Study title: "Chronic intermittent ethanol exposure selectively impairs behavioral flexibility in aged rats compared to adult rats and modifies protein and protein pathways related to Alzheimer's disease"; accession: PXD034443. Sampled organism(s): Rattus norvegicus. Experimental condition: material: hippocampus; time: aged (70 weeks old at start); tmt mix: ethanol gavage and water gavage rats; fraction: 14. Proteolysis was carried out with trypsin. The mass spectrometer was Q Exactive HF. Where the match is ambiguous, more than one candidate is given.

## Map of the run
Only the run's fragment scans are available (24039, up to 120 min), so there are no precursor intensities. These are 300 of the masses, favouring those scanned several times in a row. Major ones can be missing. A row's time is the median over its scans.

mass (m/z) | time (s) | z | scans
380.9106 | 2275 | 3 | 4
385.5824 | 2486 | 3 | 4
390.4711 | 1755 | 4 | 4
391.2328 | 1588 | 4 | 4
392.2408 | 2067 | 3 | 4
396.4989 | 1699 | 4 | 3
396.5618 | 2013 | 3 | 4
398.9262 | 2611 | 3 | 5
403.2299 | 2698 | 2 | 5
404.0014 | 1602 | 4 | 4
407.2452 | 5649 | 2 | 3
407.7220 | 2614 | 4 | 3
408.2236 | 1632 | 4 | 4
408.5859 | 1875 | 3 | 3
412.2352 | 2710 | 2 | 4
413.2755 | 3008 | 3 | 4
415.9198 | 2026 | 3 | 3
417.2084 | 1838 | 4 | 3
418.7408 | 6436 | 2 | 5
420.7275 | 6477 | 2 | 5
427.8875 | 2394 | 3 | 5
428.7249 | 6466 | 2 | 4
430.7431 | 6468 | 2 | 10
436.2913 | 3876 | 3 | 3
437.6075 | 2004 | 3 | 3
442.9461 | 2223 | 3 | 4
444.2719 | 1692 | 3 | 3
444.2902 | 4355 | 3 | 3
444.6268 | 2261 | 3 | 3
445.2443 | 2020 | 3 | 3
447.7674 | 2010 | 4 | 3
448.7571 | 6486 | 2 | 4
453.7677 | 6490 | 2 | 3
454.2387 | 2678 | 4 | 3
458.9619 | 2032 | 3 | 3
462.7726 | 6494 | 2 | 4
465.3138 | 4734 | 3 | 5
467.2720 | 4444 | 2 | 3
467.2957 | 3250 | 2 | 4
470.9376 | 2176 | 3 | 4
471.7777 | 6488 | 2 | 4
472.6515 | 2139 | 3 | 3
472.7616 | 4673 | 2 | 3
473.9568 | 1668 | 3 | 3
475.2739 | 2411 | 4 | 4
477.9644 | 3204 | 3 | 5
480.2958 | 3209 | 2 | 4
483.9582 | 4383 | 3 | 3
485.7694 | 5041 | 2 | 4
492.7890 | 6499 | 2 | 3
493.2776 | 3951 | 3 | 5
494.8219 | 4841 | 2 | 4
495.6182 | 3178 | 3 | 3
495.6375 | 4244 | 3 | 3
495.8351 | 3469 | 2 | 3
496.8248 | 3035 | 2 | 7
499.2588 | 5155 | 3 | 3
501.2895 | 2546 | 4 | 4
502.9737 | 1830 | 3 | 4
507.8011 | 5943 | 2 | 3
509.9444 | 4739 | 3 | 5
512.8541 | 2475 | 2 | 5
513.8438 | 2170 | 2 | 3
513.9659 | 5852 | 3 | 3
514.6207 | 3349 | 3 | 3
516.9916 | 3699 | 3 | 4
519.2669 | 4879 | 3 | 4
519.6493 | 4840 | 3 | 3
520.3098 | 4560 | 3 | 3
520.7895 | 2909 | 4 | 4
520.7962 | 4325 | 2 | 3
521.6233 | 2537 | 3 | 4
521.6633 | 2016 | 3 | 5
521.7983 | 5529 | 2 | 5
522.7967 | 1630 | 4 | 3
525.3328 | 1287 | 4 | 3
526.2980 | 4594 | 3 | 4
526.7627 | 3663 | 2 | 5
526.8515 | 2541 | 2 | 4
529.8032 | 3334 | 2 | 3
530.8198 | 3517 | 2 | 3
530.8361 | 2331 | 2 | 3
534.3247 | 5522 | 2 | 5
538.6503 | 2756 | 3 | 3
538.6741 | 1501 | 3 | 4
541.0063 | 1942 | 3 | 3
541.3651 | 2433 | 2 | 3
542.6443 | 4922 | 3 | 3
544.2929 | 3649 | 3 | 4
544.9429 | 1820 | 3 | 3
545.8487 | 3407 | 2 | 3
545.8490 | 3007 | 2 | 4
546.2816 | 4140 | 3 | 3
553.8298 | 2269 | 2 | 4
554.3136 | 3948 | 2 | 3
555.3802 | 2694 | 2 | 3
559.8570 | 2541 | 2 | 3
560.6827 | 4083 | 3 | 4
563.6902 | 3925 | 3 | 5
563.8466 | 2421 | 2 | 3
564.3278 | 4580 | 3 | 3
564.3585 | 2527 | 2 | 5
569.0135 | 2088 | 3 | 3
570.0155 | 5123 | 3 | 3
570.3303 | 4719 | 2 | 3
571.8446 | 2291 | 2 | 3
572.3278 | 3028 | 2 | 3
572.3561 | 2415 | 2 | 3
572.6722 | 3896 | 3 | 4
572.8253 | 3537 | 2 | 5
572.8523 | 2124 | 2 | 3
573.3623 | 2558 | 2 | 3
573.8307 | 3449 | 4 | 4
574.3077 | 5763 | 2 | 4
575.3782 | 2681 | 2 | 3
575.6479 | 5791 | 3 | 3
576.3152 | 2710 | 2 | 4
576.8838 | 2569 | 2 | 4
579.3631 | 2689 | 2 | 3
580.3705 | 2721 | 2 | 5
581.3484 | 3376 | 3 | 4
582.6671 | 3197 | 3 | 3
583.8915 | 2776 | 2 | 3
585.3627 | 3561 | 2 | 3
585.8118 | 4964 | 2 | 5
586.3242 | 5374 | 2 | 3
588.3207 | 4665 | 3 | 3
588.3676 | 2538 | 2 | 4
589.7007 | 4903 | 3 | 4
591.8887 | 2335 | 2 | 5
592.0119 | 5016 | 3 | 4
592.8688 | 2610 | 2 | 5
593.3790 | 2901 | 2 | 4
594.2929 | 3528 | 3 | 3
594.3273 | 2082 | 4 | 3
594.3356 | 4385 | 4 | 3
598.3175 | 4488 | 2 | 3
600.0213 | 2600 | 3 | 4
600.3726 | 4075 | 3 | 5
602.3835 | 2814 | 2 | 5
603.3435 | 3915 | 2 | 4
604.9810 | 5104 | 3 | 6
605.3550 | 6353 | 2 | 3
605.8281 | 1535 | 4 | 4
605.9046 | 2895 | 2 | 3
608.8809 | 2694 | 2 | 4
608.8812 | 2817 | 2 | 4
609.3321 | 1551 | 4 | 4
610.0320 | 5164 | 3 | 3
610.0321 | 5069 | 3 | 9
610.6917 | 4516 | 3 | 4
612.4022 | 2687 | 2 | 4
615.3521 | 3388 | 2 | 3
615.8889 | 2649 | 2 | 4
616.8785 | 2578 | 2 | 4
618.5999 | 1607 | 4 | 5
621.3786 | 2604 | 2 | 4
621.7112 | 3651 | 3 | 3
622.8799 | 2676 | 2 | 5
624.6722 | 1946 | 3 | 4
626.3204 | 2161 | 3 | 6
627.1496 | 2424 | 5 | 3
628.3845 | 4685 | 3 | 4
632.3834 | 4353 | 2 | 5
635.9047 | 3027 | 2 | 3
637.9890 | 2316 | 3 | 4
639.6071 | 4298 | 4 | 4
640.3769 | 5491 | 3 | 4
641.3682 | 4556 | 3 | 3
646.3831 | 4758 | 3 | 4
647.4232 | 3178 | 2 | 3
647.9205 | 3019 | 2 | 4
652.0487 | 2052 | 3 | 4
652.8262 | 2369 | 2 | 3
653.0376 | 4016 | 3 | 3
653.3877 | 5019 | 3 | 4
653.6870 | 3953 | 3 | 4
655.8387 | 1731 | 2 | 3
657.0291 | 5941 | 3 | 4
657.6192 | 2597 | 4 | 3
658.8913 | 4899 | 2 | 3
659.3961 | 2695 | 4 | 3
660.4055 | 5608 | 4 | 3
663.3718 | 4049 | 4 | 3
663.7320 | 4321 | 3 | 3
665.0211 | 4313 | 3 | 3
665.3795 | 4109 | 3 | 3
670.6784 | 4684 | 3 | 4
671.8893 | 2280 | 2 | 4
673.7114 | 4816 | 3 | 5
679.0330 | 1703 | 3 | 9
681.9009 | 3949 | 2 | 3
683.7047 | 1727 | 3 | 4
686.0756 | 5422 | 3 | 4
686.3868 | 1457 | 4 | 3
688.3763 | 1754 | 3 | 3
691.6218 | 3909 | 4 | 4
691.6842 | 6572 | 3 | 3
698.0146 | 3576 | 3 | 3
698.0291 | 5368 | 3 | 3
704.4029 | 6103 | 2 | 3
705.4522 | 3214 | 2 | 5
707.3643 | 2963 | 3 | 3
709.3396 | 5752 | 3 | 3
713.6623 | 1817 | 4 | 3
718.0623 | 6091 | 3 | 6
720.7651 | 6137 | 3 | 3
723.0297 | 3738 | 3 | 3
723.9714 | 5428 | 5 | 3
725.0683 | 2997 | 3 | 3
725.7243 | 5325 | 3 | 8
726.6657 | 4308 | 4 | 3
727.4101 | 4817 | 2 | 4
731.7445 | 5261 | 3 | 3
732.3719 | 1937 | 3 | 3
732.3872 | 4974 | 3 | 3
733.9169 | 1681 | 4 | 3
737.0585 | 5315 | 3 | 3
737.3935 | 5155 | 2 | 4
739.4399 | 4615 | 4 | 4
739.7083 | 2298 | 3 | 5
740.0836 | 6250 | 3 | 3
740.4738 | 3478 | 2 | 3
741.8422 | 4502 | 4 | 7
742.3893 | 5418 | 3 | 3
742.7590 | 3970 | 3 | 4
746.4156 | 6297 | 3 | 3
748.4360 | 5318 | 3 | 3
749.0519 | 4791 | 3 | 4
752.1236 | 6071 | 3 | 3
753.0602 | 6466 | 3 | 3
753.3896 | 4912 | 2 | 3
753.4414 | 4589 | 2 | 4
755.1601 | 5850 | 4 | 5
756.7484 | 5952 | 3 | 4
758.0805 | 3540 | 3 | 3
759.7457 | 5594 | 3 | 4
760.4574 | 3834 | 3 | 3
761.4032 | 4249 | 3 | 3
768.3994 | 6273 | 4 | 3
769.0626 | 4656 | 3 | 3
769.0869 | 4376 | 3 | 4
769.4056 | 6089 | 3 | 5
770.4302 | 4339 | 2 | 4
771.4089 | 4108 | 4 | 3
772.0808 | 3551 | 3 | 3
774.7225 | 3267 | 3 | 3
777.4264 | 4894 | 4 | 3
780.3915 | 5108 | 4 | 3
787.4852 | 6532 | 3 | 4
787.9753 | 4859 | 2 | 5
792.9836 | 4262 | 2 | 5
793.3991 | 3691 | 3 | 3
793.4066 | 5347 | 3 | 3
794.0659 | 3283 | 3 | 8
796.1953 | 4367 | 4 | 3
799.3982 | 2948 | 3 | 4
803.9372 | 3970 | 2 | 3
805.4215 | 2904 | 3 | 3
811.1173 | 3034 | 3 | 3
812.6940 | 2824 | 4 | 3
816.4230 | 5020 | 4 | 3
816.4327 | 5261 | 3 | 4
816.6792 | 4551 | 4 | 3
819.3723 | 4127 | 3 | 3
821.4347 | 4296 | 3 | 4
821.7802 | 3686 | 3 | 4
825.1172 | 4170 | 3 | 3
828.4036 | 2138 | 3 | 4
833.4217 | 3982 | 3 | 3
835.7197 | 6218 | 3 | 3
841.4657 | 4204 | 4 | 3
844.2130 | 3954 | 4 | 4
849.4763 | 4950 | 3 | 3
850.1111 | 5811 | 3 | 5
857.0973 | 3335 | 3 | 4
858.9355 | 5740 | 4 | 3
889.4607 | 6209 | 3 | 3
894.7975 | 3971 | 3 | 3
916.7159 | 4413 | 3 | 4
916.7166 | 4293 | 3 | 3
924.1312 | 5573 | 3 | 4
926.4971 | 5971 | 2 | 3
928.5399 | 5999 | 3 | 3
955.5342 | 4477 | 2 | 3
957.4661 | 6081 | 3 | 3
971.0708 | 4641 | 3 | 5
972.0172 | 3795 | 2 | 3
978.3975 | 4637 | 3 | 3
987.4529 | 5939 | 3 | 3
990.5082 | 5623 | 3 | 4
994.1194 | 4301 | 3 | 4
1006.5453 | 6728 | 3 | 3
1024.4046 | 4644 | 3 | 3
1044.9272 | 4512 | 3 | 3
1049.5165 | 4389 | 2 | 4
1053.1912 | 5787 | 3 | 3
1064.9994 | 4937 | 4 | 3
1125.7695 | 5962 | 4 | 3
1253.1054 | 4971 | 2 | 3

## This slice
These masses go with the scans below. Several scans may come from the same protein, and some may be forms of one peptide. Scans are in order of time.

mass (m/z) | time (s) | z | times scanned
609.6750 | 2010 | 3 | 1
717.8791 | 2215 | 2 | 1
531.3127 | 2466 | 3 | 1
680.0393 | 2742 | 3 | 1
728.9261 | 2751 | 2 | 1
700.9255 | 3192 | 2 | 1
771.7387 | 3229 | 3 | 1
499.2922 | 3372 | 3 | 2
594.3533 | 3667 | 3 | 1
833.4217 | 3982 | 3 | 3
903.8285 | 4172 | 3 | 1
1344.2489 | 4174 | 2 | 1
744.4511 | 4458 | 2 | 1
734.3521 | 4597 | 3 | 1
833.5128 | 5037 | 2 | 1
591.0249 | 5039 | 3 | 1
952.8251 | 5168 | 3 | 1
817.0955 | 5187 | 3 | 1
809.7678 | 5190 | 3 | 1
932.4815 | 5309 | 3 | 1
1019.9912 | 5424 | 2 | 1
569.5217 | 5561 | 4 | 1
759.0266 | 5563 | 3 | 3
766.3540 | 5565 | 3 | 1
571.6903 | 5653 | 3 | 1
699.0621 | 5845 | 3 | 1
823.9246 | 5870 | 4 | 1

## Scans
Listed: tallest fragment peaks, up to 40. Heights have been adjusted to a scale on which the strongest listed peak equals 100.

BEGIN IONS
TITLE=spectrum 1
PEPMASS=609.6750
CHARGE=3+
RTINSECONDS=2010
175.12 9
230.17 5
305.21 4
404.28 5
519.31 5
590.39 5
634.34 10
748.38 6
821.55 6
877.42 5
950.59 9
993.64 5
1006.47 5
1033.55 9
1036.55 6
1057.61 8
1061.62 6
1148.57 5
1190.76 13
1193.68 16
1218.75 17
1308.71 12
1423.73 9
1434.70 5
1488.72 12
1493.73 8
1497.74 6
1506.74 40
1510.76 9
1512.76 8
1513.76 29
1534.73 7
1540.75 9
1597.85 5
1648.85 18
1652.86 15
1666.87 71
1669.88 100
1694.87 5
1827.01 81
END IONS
ID: (+304.21)-EANEETERLK(+304.21) (prob. 0.55) / something unlisted (prob. 0.45)
Identified fragments:
cleaved tag	305.21
b4+	748.38
b5+	877.42
y5+	950.59
y6-H2O+	1061.62
p+	1827.01

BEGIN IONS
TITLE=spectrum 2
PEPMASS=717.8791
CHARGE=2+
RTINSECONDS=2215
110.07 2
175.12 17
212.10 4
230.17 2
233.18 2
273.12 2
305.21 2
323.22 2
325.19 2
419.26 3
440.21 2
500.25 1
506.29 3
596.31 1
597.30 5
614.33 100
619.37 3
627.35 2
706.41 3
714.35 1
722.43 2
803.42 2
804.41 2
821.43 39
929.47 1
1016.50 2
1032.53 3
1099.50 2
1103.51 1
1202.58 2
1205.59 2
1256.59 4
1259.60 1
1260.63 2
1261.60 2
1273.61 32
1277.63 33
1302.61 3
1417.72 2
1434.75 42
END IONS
ID: (+304.21)-NSLSDPNIDR (prob. 0.99)
Identified fragments:
y1+	175.12
PN internal	212.10
y2-NH3+	273.12
cleaved tag	305.21
PNI internal	325.19
b1+	419.26
DPNI internal	440.21
y4-NH3+	500.25
b2+	506.29
y5-H2O+	596.31
y5-NH3+	597.30
y5+	614.33
b3+	619.37
b4+	706.41
b5-H2O+	803.42
b5-NH3+	804.41
b5+	821.43
y8+	929.47
y9+	1016.50
b7+	1032.53
b9+	1260.63
p+	1434.75

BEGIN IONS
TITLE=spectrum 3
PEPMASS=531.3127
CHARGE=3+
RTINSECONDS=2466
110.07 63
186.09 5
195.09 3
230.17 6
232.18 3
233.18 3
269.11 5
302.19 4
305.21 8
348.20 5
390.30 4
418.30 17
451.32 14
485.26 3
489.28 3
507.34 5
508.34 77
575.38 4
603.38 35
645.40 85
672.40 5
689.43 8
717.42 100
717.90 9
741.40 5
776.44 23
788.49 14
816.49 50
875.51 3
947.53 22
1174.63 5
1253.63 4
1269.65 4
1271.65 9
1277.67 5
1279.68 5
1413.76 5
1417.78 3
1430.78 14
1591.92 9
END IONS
ID: (+304.21)-LNANVMHGK(+304.21) (prob. 0.99)
Identified fragments:
Imm-H	110.07
NA internal	186.09
HG internal	195.09
MH internal	269.11
cleaved tag	305.21
a1+	390.30
b1+	418.30
y1+	451.32
y2+	508.34
a3+	575.38
b3+	603.38
y3+	645.40
a4+	689.43
b4+	717.42
y4+	776.44
a5+	788.49
b5+	816.49
y5+	875.51
b6+	947.53
y8+	1174.63
p+	1591.92

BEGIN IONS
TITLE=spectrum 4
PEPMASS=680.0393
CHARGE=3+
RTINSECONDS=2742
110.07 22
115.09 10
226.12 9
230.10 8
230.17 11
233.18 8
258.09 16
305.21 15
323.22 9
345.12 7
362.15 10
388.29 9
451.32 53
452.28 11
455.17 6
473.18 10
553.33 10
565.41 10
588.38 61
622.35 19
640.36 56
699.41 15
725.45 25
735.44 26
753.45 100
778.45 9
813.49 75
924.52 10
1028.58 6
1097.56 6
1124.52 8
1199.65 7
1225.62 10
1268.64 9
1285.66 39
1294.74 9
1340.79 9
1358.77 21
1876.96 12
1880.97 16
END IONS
ID: (+304.21)-FTSIPC(+57.02)SQPQHK(+304.21) (prob. 0.99)
Identified fragments:
Imm-H	110.07
QP internal	226.12
PC(+57.02)-CO internal	230.10
PC(+57.02) internal	258.09
cleaved tag	305.21
PC(+57.02)S internal	345.12
y1+	451.32
b1+	452.28
PC(+57.02)SQ internal	473.18
b2+	553.33
y2+	588.38
b3-H2O+	622.35
b3+	640.36
y3-NH3+	699.41
a4+	725.45
b4-H2O+	735.44
b4+	753.45
y4+	813.49
y5-NH3+	924.52
y6+	1028.58
b7+	1097.56
b8+	1225.62
y8-NH3+	1268.64
y8+	1285.66

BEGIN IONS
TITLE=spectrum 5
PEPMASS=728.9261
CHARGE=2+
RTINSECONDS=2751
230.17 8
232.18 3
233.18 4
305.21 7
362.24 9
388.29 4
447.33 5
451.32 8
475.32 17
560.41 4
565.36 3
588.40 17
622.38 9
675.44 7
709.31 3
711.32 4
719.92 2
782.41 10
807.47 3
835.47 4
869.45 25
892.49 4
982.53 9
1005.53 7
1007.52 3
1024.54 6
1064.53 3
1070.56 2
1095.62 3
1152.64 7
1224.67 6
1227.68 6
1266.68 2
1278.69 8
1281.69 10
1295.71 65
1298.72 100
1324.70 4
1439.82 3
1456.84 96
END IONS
ID: (+304.21)-GLISC(+57.02)GNK(+304.21) (prob. 0.99)
Identified fragments:
cleaved tag	305.21
b1+	362.24
a2+	447.33
y1+	451.32
b2+	475.32
a3+	560.41
y2+	565.36
b3+	588.40
y3+	622.38
b4+	675.44
p-H2O++	719.92
y4+	782.41
a5+	807.47
b5+	835.47
y5+	869.45
b6+	892.49
y6+	982.53
y7+	1095.62
p+	1456.84

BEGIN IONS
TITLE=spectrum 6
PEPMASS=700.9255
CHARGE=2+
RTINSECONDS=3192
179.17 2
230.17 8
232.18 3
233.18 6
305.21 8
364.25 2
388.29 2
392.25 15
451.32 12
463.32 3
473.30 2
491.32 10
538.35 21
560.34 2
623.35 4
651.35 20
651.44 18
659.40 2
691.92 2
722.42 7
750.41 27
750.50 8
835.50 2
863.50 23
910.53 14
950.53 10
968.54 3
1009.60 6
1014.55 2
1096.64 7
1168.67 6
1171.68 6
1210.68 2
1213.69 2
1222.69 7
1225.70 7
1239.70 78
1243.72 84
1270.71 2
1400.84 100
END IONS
ID: (+304.21)-SVC(+57.02)VLSK(+304.21) (prob. 0.99)
Identified fragments:
cleaved tag	305.21
a1+	364.25
b1+	392.25
y1+	451.32
a2+	463.32
b2-H2O+	473.30
b2+	491.32
y2+	538.35
a3+	623.35
b3+	651.35
y3+	651.44
p-H2O++	691.92
a4+	722.42
b4+	750.41
y4+	750.50
a5+	835.50
b5+	863.50
y5+	910.53
b6+	950.53
y6+	1009.60
p+	1400.84

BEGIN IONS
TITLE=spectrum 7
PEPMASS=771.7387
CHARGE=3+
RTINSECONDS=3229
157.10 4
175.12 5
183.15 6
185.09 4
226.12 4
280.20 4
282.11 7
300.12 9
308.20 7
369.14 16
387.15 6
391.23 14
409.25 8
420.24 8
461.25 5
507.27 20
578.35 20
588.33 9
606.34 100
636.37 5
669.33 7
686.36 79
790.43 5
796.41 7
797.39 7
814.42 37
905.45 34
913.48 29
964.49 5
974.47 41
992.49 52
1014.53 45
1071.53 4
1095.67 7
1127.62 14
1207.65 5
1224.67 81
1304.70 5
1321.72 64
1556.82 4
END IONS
ID: (+304.21)-DSVPSDSPPITVQPQANTR (prob. 0.99)
Identified fragments:
PS-CO internal	157.10
y1+	175.12
PS internal	185.09
QP internal	226.12
PSD-H2O internal	282.11
PSD internal	300.12
PPI internal	308.20
PSDS internal	387.15
PPIT internal	409.25
b1+	420.24
y4+	461.25
b2+	507.27
a3+	578.35
b3-H2O+	588.33
b3+	606.34
PPITVQ internal	636.37
y6-NH3+	669.33
y6+	686.36
b5+	790.43
y7-H2O+	796.41
y7-NH3+	797.39
y7+	814.42
b6+	905.45
y8+	913.48
a7+	964.49
b7-H2O+	974.47
b7+	992.49
y9+	1014.53
b8-H2O+	1071.53
y10+	1127.62
y11-NH3+	1207.65
y11+	1224.67
y12-NH3+	1304.70
y12+	1321.72

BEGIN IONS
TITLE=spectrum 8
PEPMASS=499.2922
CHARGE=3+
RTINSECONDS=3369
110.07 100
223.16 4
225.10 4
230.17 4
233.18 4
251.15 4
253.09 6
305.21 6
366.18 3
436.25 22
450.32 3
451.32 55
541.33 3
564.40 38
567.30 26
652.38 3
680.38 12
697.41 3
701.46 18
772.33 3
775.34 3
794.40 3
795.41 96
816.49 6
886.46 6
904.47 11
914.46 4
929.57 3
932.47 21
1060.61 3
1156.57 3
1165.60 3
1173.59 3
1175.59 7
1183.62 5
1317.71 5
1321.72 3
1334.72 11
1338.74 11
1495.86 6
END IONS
ID: (+304.21)-MMLDHLK(+304.21) (prob. 0.99)
Identified fragments:
Imm-H	110.07
HL-CO internal	223.16
DH-CO internal	225.10
HL internal	251.15
DH internal	253.09
cleaved tag	305.21
LDH internal	366.18
b1+	436.25
y1+	451.32
y2+	564.40
b2+	567.30
a3+	652.38
b3+	680.38
y3+	701.46
b4+	795.41
y4+	816.49
a5+	904.47
b5-H2O+	914.46
y5+	929.57
b5+	932.47
y6+	1060.61
p+	1495.86

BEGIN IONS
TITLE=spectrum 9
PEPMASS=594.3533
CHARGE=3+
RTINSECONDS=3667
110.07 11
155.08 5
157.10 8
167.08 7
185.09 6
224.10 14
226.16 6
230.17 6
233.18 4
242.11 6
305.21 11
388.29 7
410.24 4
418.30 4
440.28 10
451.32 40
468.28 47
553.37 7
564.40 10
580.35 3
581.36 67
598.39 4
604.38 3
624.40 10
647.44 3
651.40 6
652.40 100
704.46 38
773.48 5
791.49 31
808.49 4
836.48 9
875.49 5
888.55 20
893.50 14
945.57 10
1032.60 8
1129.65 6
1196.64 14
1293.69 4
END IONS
ID: (+304.21)-YLAPSGPSGT(-18.01)LK(+304.21) (prob. 0.90)
Identified fragments:
GP internal	155.08
PS-CO internal	157.10
PS-H2O internal	167.08
PS internal	185.09
PSG-H2O internal	224.10
PSG internal	242.11
cleaved tag	305.21
a1+	440.28
y1+	451.32
b1+	468.28
a2+	553.37
y2+	564.40
b2+	581.36
a3+	624.40
y3+	647.44
b3+	652.40
y4+	704.46
y5-H2O+	773.48
y5+	791.49
a5+	808.49
b5+	836.48
b6-H2O+	875.49
y6+	888.55
b6+	893.50
y7+	945.57
y8+	1032.60
y9+	1129.65

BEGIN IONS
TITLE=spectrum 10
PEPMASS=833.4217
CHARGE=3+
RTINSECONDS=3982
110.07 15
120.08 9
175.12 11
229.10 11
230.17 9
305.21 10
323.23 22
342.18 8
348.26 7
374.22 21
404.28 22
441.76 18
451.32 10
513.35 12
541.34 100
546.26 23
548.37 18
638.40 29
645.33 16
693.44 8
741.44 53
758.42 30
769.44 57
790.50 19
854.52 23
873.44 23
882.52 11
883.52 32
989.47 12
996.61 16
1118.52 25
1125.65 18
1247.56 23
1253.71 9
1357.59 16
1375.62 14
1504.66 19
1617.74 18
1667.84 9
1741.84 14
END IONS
ID: (+304.21)-VHPMILEQEEDDLVGDQAR (prob. 0.99)
Identified fragments:
Imm-H	110.07
y1+	175.12
PM internal	229.10
cleaved tag	305.21
PMI internal	342.18
y3+	374.22
b1+	404.28
b5++	441.76
a2+	513.35
b2+	541.34
y5+	546.26
b3+	638.40
y6+	645.33
a4+	741.44
y7+	758.42
b4+	769.44
a5+	854.52
y8+	873.44
b5+	882.52
y12-NH3+	1357.59

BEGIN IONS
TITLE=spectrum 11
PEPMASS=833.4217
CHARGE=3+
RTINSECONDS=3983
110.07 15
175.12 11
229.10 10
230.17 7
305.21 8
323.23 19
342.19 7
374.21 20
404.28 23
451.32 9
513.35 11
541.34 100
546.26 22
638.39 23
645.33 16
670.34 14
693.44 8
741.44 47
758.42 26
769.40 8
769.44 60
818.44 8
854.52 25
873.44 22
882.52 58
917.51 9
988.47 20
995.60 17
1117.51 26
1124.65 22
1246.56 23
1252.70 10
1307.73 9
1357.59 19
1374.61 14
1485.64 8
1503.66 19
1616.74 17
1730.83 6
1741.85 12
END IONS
Same precursor as scan 10 and at about the same time. Shared peaks include that scan's b4+, b5+, y1+, y3+, y5+, y6+, y7+ and y8+.
ID: (+304.21)-VHPMILEQEEDDLVGDQAR (prob. 0.99)
Identified fragments:
Imm-H	110.07
y1+	175.12
PM internal	229.10
cleaved tag	305.21
PMI internal	342.19
y3+	374.21
b1+	404.28
a2+	513.35
b2+	541.34
y5+	546.26
b3+	638.39
y6+	645.33
a4+	741.44
y7+	758.42
b4+	769.44
a5+	854.52
y8+	873.44
b5+	882.52
y9+	988.47
b6+	995.60
y10+	1117.51
b7+	1124.65
y11+	1246.56
b8+	1252.70
y12-NH3+	1357.59
y12+	1374.61
y13-H2O+	1485.64
y13+	1503.66
y14+	1616.74

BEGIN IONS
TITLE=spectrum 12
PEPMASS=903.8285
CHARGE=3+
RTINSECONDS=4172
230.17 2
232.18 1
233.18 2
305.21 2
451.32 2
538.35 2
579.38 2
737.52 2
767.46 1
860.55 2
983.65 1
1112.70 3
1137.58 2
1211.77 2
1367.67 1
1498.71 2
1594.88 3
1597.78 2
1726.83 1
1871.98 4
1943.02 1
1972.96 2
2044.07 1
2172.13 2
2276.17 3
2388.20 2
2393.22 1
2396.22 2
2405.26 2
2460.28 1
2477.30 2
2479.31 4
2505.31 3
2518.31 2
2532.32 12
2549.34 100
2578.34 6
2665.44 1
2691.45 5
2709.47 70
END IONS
ID: (+304.21)-K(+304.21)FVEVMTEYNATQSK(+304.21) + a sodium ion in place of a proton (+21.982 Da) (site open) (prob. 0.40) / something unlisted (prob. 0.60)
Identified fragments:
cleaved tag	305.21
y1+	451.32
y2+	538.35
b1+	737.52
y4+	767.46
b3+	983.65
b4+	1112.70
b5+	1211.77
y9+	1367.67
y10+	1498.71
b8+	1594.88
y11+	1597.78
y12+	1726.83
b10+	1871.98
b11+	1943.02
y14+	1972.96
b12+	2044.07
b13+	2172.13
p+	2709.47

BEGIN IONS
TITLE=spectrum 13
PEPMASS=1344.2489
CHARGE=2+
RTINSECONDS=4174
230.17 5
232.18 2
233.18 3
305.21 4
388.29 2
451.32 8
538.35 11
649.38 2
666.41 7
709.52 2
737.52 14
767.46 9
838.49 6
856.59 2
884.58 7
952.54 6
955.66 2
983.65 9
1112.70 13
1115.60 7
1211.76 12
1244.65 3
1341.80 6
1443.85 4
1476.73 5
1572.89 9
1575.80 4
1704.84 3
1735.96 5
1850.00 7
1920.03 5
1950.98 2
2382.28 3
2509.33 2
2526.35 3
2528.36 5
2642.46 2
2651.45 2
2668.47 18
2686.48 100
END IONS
ID: (+304.21)-K(+304.21)FVEVMTEYNATQSK(+304.21) (prob. 0.99)
Identified fragments:
cleaved tag	305.21
y1+	451.32
y2+	538.35
y3-NH3+	649.38
y3+	666.41
a1+	709.52
b1+	737.52
y4+	767.46
y5+	838.49
a2+	856.59
b2+	884.58
y6+	952.54
a3+	955.66
b3+	983.65
b4+	1112.70
y7+	1115.60
b5+	1211.76
y8+	1244.65
b7+	1443.85
y10+	1476.73
b8+	1572.89
y11+	1575.80
y12+	1704.84
b9+	1735.96
b10+	1850.00
y14+	1950.98

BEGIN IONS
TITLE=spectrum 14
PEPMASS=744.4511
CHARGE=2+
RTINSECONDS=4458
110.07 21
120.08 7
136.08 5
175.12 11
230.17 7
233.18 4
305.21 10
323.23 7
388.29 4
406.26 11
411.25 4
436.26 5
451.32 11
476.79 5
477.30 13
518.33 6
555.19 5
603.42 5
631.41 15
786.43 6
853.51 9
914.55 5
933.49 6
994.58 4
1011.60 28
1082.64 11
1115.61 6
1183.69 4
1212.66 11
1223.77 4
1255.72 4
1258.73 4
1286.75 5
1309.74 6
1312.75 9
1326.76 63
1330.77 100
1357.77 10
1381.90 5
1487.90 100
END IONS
ID: (+304.21)-TAPPVTVLVMR (prob. 0.90)
Identified fragments:
y1+	175.12
cleaved tag	305.21
b1+	406.26
b2+	477.30
b6-H2O+	853.51
y8+	914.55
y9-NH3+	994.58
y9+	1011.60
y10+	1082.64
p+	1487.90

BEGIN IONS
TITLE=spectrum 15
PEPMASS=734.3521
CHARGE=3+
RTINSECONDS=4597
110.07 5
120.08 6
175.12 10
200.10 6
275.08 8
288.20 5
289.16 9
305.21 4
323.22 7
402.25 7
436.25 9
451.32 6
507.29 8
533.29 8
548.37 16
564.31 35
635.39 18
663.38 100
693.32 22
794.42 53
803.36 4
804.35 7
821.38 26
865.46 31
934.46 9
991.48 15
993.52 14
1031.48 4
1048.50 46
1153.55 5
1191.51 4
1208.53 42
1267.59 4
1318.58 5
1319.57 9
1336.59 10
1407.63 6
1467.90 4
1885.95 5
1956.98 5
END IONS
ID: (+304.21)-MAGVMAQC(+57.02)GGLQC(+57.02)MLNR (prob. 0.99)
Identified fragments:
y1+	175.12
AQ internal	200.10
C(+57.02)GG internal	275.08
y2+	289.16
cleaved tag	305.21
y3+	402.25
b1+	436.25
b2+	507.29
y4+	533.29
b3+	564.31
a4+	635.39
b4+	663.38
y5+	693.32
b5+	794.42
y6-NH3+	804.35
y6+	821.38
b6+	865.46
y7+	934.46
y8+	991.48
b7+	993.52
y9-NH3+	1031.48
y9+	1048.50
b8+	1153.55
y10-NH3+	1191.51
y10+	1208.53
b10+	1267.59
y11-NH3+	1319.57
y11+	1336.59
y12+	1407.63

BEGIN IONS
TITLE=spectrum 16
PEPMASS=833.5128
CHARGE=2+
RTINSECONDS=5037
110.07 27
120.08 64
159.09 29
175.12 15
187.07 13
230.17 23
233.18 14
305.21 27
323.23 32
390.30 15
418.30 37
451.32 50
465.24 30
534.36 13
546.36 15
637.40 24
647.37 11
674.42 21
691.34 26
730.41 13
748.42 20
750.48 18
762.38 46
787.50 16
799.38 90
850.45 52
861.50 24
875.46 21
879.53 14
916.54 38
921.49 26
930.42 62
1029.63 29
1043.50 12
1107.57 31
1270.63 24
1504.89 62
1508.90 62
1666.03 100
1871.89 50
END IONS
ID: (+304.21)-IQQLELWK(+304.21) (prob. 0.99)
Identified fragments:
Imm-W	159.09
cleaved tag	305.21
a1+	390.30
b1+	418.30
y1+	451.32
b2+	546.36
y2+	637.40
b3+	674.42
y3+	750.48
b4+	787.50
y4+	879.53
b5+	916.54
b6+	1029.63
p+	1666.03

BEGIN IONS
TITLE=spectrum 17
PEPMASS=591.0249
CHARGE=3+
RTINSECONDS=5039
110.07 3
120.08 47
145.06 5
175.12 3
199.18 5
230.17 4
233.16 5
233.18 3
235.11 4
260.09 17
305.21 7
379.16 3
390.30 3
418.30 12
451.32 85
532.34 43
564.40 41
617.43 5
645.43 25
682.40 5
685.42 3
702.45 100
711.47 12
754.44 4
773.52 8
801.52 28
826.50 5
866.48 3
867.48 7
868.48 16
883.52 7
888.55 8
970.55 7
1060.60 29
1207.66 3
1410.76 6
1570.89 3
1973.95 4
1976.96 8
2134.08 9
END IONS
ID: (+304.21)-LNLGVSGDFIK(+304.21) (prob. 0.99)
Identified fragments:
Imm-F	120.08
SG internal	145.06
SGD internal	260.09
cleaved tag	305.21
a1+	390.30
b1+	418.30
y1+	451.32
b2+	532.34
y2+	564.40
a3+	617.43
b3+	645.43
b4-NH3+	685.42
b4+	702.45
y3+	711.47
a5+	773.52
b5+	801.52
y4+	826.50
y5+	883.52
b6+	888.55
y6+	970.55
b8+	1060.60
b9+	1207.66

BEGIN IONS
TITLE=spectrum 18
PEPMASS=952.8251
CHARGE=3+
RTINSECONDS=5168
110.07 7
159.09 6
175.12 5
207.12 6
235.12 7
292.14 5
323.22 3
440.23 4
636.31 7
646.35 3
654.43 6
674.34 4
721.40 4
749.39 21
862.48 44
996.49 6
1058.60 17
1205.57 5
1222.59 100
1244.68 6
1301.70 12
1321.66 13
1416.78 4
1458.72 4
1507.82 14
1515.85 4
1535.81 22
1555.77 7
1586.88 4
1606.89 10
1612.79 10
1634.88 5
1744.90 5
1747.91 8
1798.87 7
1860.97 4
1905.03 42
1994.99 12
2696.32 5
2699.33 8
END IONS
ID: (+304.21)-C(+57.02)NGLLPVWGPHVPESAFATC(+57.02)LAR (prob. 0.99)
Identified fragments:
Imm-H	110.07
Imm-W	159.09
y1+	175.12
PH-CO internal	207.12
PH internal	235.12
GPH internal	292.14
PVWG internal	440.23
b3+	636.31
PVWGPH internal	674.34
a4+	721.40
b4+	749.39
b5+	862.48
y9+	996.49
b7+	1058.60
y11-NH3+	1205.57
y11+	1222.59
b8+	1244.68
b9+	1301.70
y12+	1321.66
y13+	1458.72
a11+	1507.82
b11+	1535.81
y14+	1555.77
a12+	1606.89
y15+	1612.79
b12+	1634.88
y16+	1798.87
b14+	1860.97
y18+	1994.99

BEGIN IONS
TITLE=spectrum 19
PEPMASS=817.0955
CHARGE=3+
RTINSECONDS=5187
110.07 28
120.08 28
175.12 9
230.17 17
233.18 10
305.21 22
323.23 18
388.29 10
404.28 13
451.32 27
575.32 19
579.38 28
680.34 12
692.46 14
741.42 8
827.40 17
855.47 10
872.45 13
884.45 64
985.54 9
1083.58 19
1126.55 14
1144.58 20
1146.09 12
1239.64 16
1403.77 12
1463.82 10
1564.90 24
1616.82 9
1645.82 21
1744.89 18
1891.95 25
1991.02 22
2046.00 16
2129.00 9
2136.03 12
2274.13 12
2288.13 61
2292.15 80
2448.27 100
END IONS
ID: not identified

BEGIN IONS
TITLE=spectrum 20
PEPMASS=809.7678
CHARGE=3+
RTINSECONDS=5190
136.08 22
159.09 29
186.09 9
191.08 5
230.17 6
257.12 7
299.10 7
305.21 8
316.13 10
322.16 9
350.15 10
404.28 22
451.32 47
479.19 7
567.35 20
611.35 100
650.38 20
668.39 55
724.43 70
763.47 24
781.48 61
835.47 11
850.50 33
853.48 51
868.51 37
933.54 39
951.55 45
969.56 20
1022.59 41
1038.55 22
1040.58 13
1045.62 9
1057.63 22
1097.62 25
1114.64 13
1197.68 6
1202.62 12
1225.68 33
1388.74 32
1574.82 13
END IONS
ID: (+304.21)-VYTLSTAGQYWELC(+57.02)K(+304.21) (prob. 0.99)
Identified fragments:
Imm-Y	136.08
Imm-W	159.09
GQ internal	186.09
AGQ internal	257.12
cleaved tag	305.21
WE internal	316.13
YW-CO internal	322.16
YW internal	350.15
b1+	404.28
y1+	451.32
YWE internal	479.19
b2+	567.35
y2+	611.35
b3-H2O+	650.38
b3+	668.39
y3+	724.43
b4-H2O+	763.47
b4+	781.48
y4-H2O+	835.47
b5-H2O+	850.50
y4+	853.48
b5+	868.51
b6-H2O+	951.55
b6+	969.56
b7-H2O+	1022.59
b8+	1097.62
a9+	1197.68
y6+	1202.62
b9+	1225.68
b10+	1388.74
b11+	1574.82

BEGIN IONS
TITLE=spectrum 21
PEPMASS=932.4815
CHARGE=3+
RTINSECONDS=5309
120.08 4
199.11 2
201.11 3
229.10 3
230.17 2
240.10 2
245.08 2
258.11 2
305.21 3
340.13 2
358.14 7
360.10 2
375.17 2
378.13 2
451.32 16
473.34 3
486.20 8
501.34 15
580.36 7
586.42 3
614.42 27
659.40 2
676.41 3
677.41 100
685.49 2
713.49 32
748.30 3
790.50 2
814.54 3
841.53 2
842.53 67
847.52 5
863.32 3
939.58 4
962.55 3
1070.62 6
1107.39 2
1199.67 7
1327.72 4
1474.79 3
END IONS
ID: (+304.21)-PVIVEPMEQFDDEDGLPEK(+304.21) (prob. 0.99)
Identified fragments:
Imm-F	120.08
PM-CO internal	201.11
PM internal	229.10
EQ-H2O internal	240.10
DE internal	245.08
EQ internal	258.11
cleaved tag	305.21
EPM-H2O internal	340.13
EPM internal	358.14
DDE internal	360.10
FDD internal	378.13
y1+	451.32
a2+	473.34
PMEQ internal	486.20
b2+	501.34
y2+	580.36
a3+	586.42
b3+	614.42
y3-H2O+	659.40
y3+	677.41
a4+	685.49
b4+	713.49
PMEQFD internal	748.30
y4+	790.50
a5+	814.54
b5+	842.53
y5+	847.52
b6+	939.58
y6+	962.55
b7+	1070.62
b8+	1199.67
b9+	1327.72
b10+	1474.79

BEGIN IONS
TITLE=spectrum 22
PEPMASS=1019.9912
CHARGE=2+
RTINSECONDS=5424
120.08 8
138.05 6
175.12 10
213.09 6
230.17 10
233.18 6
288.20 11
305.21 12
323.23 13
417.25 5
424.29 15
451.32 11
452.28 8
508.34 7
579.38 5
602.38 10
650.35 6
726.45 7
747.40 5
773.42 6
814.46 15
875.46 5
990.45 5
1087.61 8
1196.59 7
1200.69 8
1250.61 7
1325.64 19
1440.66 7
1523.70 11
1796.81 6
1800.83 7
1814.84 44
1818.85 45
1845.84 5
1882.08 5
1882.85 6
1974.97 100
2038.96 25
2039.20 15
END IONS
ID: (+304.21)-FM(+15.99)DEFFEQVEEIR (prob. 0.99)
Identified fragments:
Imm-F	120.08
y1+	175.12
y2+	288.20
cleaved tag	305.21
y3+	417.25
a1+	424.29
b1+	452.28
b3-CH4SO+	650.35
y6+	773.42
b5+	990.45
y9+	1196.59
y10+	1325.64
y11+	1440.66
y12-CH4SO+	1523.70
p+	2038.96

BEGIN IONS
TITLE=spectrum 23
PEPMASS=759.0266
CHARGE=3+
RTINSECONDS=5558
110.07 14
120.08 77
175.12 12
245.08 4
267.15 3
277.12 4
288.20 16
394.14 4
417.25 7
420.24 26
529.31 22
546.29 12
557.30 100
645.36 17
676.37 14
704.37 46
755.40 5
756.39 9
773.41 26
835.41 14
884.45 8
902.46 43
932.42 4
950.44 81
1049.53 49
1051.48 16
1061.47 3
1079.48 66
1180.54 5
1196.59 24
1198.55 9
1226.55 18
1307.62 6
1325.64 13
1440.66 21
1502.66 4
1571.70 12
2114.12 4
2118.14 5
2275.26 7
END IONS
Relative to scan 22, the neutral mass is about 236.09 Da heavier. The peaks in common include scan 22's y1+, y2+, y3+, y6+, y9+, y10+ and y11+. Moved by the same mass: that scan's b5+ to 1226.55 (b7+ here).
ID: (+304.21)-DHFMDEFFEQVEEIR (prob. 0.99)
Identified fragments:
Imm-H	110.07
Imm-F	120.08
y1+	175.12
DE internal	245.08
EF internal	277.12
y2+	288.20
FMD internal	394.14
y3+	417.25
b1+	420.24
a2+	529.31
y4+	546.29
b2+	557.30
y5+	645.36
a3+	676.37
b3+	704.37
y6-H2O+	755.40
y6-NH3+	756.39
y6+	773.41
b4+	835.41
y7-H2O+	884.45
y7+	902.46
b5-H2O+	932.42
b5+	950.44
y8+	1049.53
a6+	1051.48
b6-H2O+	1061.47
b6+	1079.48
y9+	1196.59
a7+	1198.55
b7+	1226.55
y10-H2O+	1307.62
y10+	1325.64
y11+	1440.66
b9+	1502.66
y12+	1571.70

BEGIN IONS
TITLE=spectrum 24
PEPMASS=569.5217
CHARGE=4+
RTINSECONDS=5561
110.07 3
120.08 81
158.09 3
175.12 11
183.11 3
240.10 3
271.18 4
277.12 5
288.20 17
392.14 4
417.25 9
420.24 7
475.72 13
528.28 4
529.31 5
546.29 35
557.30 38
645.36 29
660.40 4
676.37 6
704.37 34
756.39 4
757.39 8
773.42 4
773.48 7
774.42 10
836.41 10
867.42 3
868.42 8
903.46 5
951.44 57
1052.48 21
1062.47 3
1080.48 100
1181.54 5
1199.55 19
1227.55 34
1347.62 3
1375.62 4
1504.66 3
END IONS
The same neutral mass as scan 23, at another charge and at about the same time. The peaks in common include scan 23's b2+, b3+, y1+, y2+, y3+, y4+, y5+ and y6+.
ID: (+304.21)-DHFMDEFFEQVEEIR (prob. 0.99)
Identified fragments:
Imm-H	110.07
Imm-F	120.08
y1-NH3+	158.09
y1+	175.12
y2-NH3+	271.18
EF internal	277.12
y2+	288.20
DEF internal	392.14
y3+	417.25
b1+	420.24
b5++	475.72
y4-H2O+	528.28
a2+	529.31
y4+	546.29
b2+	557.30
y5+	645.36
a3+	676.37
b3+	704.37
y6-NH3+	756.39
y6+	773.42

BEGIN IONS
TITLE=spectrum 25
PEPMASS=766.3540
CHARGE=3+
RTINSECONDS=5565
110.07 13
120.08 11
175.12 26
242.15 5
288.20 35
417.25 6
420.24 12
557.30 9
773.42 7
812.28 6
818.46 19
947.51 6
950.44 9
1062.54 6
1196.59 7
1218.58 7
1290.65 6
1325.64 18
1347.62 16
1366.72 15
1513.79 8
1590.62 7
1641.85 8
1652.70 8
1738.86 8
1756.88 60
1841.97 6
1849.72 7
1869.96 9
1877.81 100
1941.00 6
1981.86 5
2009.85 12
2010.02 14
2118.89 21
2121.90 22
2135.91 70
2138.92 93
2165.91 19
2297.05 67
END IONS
Compared with scan 23, the neutral mass is about 21.98 Da heavier. Shared peaks include scan 23's b1+, b2+, b5+, y1+, y2+, y3+, y6+ and y9+. Moved by the same mass: scan 23's y10+ to 1347.62.
ID: (+304.21)-DHFMDEFFEQVEEIR with a sodium ion in place of a proton (+21.982 Da) (unlocalised) (prob. 0.90)
Identified fragments:
Imm-H	110.07
Imm-F	120.08
y1+	175.12
y2+	288.20
y3+	417.25
b1+	420.24
b2+	557.30
y6+	773.42
b5+	950.44
y9+	1196.59
y10+	1347.62
b10+	1652.70
y14+	1877.81
a13+	1981.86
b13+	2009.85
p+	2297.05

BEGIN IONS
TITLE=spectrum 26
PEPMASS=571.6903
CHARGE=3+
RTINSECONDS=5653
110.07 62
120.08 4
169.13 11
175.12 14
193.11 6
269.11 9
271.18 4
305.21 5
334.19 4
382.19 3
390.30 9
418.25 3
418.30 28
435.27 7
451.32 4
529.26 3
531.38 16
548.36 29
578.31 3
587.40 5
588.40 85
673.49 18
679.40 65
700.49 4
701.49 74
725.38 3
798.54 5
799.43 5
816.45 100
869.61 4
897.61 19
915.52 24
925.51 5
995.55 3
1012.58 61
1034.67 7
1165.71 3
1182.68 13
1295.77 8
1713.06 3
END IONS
ID: (+304.21)-LIGLPVHMLFLR (prob. 0.99)
Identified fragments:
Imm-H	110.07
Imm-F	120.08
y1+	175.12
HM internal	269.11
y2-NH3+	271.18
cleaved tag	305.21
PVH internal	334.19
HML internal	382.19
a1+	390.30
y3-NH3+	418.25
b1+	418.30
y3+	435.27
HMLF internal	529.26
b2+	531.38
y4+	548.36
PVHML internal	578.31
b3+	588.40
a4+	673.49
y5+	679.40
b4+	701.49
PVHMLF internal	725.38
b5+	798.54
y6-NH3+	799.43
y6+	816.45
a6+	869.61
b6+	897.61
y7+	915.52
y8-NH3+	995.55
y8+	1012.58
b7+	1034.67
b8+	1165.71
y10+	1182.68
y11+	1295.77
p+	1713.06

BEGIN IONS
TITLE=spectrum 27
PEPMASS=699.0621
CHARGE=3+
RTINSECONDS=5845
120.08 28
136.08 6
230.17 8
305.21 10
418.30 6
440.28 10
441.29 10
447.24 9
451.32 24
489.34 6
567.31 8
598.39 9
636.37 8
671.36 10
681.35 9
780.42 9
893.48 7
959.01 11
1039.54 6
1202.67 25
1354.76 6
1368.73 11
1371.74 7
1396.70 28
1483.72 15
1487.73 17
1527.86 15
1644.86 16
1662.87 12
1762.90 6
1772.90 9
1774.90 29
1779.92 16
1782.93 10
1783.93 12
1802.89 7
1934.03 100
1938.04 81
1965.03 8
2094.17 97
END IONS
ID: (+304.21)-FDNVLPVSLAFDK(+304.21) + a sodium ion in place of a proton (+21.982 Da) (site open) (prob. 0.40) / something unlisted (prob. 0.60)
Identified fragments:
Imm-F	120.08
cleaved tag	305.21
y1+	451.32
b2+	567.31
b3+	681.35
b4+	780.42
y8+	1202.67
b12+	1644.86

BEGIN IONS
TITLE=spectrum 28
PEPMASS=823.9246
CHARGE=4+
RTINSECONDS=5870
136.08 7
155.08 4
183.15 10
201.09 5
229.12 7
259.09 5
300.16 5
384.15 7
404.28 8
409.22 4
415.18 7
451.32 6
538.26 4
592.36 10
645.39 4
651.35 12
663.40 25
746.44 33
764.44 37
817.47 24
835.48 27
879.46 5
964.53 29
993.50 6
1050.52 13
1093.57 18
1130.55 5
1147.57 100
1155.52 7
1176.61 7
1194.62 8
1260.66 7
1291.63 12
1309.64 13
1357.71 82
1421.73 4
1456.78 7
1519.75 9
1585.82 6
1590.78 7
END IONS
ID: (+304.21)-VSTATAEETDIDAVEVPLPGNDILEFSR (prob. 0.99)
Identified fragments:
PG internal	155.08
AE internal	201.09
DI internal	229.12
EE internal	259.09
IDA internal	300.16
PGND internal	384.15
b1+	404.28
y3+	409.22
DIDA internal	415.18
y4+	538.26
b3+	592.36
b4-H2O+	645.39
y5+	651.35
b4+	663.40
b5-H2O+	746.44
b5+	764.44
b6-H2O+	817.47
b6+	835.48
y7+	879.46
b7+	964.53
y8+	993.50
y9+	1050.52
b8+	1093.57
y10-NH3+	1130.55
y10+	1147.57
b9-H2O+	1176.61
b9+	1194.62
y11+	1260.66
b10-H2O+	1291.63
b10+	1309.64
y12+	1357.71
y13+	1456.78
b12-H2O+	1519.75
y14+	1585.82
b13-H2O+	1590.78

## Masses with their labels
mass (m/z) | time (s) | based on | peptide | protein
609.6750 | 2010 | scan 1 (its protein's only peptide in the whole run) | (+304.21)-EANEETERLK(+304.21) (uncertain) | Cep162, if the peptide is right (rests on one peptide)
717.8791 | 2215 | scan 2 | (+304.21)-NSLSDPNIDR | Arhgap35
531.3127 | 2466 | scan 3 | (+304.21)-LNANVMHGK(+304.21) | Ubr4
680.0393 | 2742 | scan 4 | (+304.21)-FTSIPC(+57.02)SQPQHK(+304.21) | Arhgap35
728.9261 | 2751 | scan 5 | (+304.21)-GLISC(+57.02)GNK(+304.21) | Fscn1
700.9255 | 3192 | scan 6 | (+304.21)-SVC(+57.02)VLSK(+304.21) | Avl9
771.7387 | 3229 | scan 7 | (+304.21)-DSVPSDSPPITVQPQANTR | Avl9
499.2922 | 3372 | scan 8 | (+304.21)-MMLDHLK(+304.21) | Idh3g
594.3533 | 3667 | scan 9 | (+304.21)-YLAPSGPSGT(-18.01)LK(+304.21) | Fscn1
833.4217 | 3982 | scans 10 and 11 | (+304.21)-VHPMILEQEEDDLVGDQAR | Mettl22
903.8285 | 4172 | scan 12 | (+304.21)-K(+304.21)FVEVMTEYNATQSK(+304.21) and a sodium ion in place of a proton (+21.982 Da), position not fixed by the fragments (only a guess) | Stx1b, if the peptide is right
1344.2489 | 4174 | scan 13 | (+304.21)-K(+304.21)FVEVMTEYNATQSK(+304.21) | Stx1b
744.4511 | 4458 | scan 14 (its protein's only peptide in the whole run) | (+304.21)-TAPPVTVLVMR | Rfxap (rests on one peptide)
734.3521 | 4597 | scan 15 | (+304.21)-MAGVMAQC(+57.02)GGLQC(+57.02)MLNR | Ubr4
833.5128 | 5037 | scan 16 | (+304.21)-IQQLELWK(+304.21) | Mettl22
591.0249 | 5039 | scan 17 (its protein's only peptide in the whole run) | (+304.21)-LNLGVSGDFIK(+304.21) | Yipf4 (rests on one peptide)
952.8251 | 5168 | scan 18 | (+304.21)-C(+57.02)NGLLPVWGPHVPESAFATC(+57.02)LAR | Ubr4
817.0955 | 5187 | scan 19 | no label | -
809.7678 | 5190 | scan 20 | (+304.21)-VYTLSTAGQYWELC(+57.02)K(+304.21) | Tecpr1
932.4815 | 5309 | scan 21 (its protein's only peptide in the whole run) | (+304.21)-PVIVEPMEQFDDEDGLPEK(+304.21) | Pspc1 (rests on one peptide)
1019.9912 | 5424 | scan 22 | (+304.21)-FM(+15.99)DEFFEQVEEIR | Stx1b (or a close relative)
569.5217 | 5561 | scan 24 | (+304.21)-DHFMDEFFEQVEEIR | Stx1b
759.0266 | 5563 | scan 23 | (+304.21)-DHFMDEFFEQVEEIR | Stx1b
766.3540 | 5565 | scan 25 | (+304.21)-DHFMDEFFEQVEEIR, carrying a sodium ion in place of a proton (+21.982 Da) at an undetermined site | Stx1b
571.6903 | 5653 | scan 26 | (+304.21)-LIGLPVHMLFLR | Uncharacterized protein C6orf136 homolog (Q6MG12)
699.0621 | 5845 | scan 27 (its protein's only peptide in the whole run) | (+304.21)-FDNVLPVSLAFDK(+304.21) with a sodium ion in place of a proton (+21.982 Da); the site is not settled (only a guess) | Atg7, if the peptide is right (rests on one peptide)
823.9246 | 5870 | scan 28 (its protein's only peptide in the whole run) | (+304.21)-VSTATAEETDIDAVEVPLPGNDILEFSR | Nos1ap (rests on one peptide)

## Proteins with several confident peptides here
- Scans 2 and 4: 2 peptides of Rho GTPase-activating protein 35 (Arhgap35, P81128). These scans cover residues 588-597 and 919-930 of its 1499 residues.
- Scans 3, 15 and 18: 3 peptides of E3 ubiquitin-protein ligase UBR4 (Ubr4, Q2TL32). These scans cover residues 1581-1589, 4486-4502 and 4927-4949 of its 5194 residues.
- Scans 5 and 9: 2 peptides of Fascin (Fscn1, P85845). These scans cover residues 15-22 and 230-241 of its 493 residues.
- Scans 6 and 7: 2 peptides of AVL9 cell migration associated (Avl9, A0ABK0LC07). These scans cover residues 117-123 and 362-380 of its 708 residues.
- Scans 10, 11 and 16: 2 peptides of Methyltransferase 22, Kin17 lysine (Mettl22, D3Z9R2). These scans cover residues 176-194 and 423-430 of its 437 residues.
- Scans 13, 22, 23, 24 and 25: 3 peptides of Syntaxin-1B (Stx1b, P61265). These scans cover residues 26-40 and 125-139 of its 288 residues. 1 of the peptides could also come from a close relative. Scan 12 may belong here too.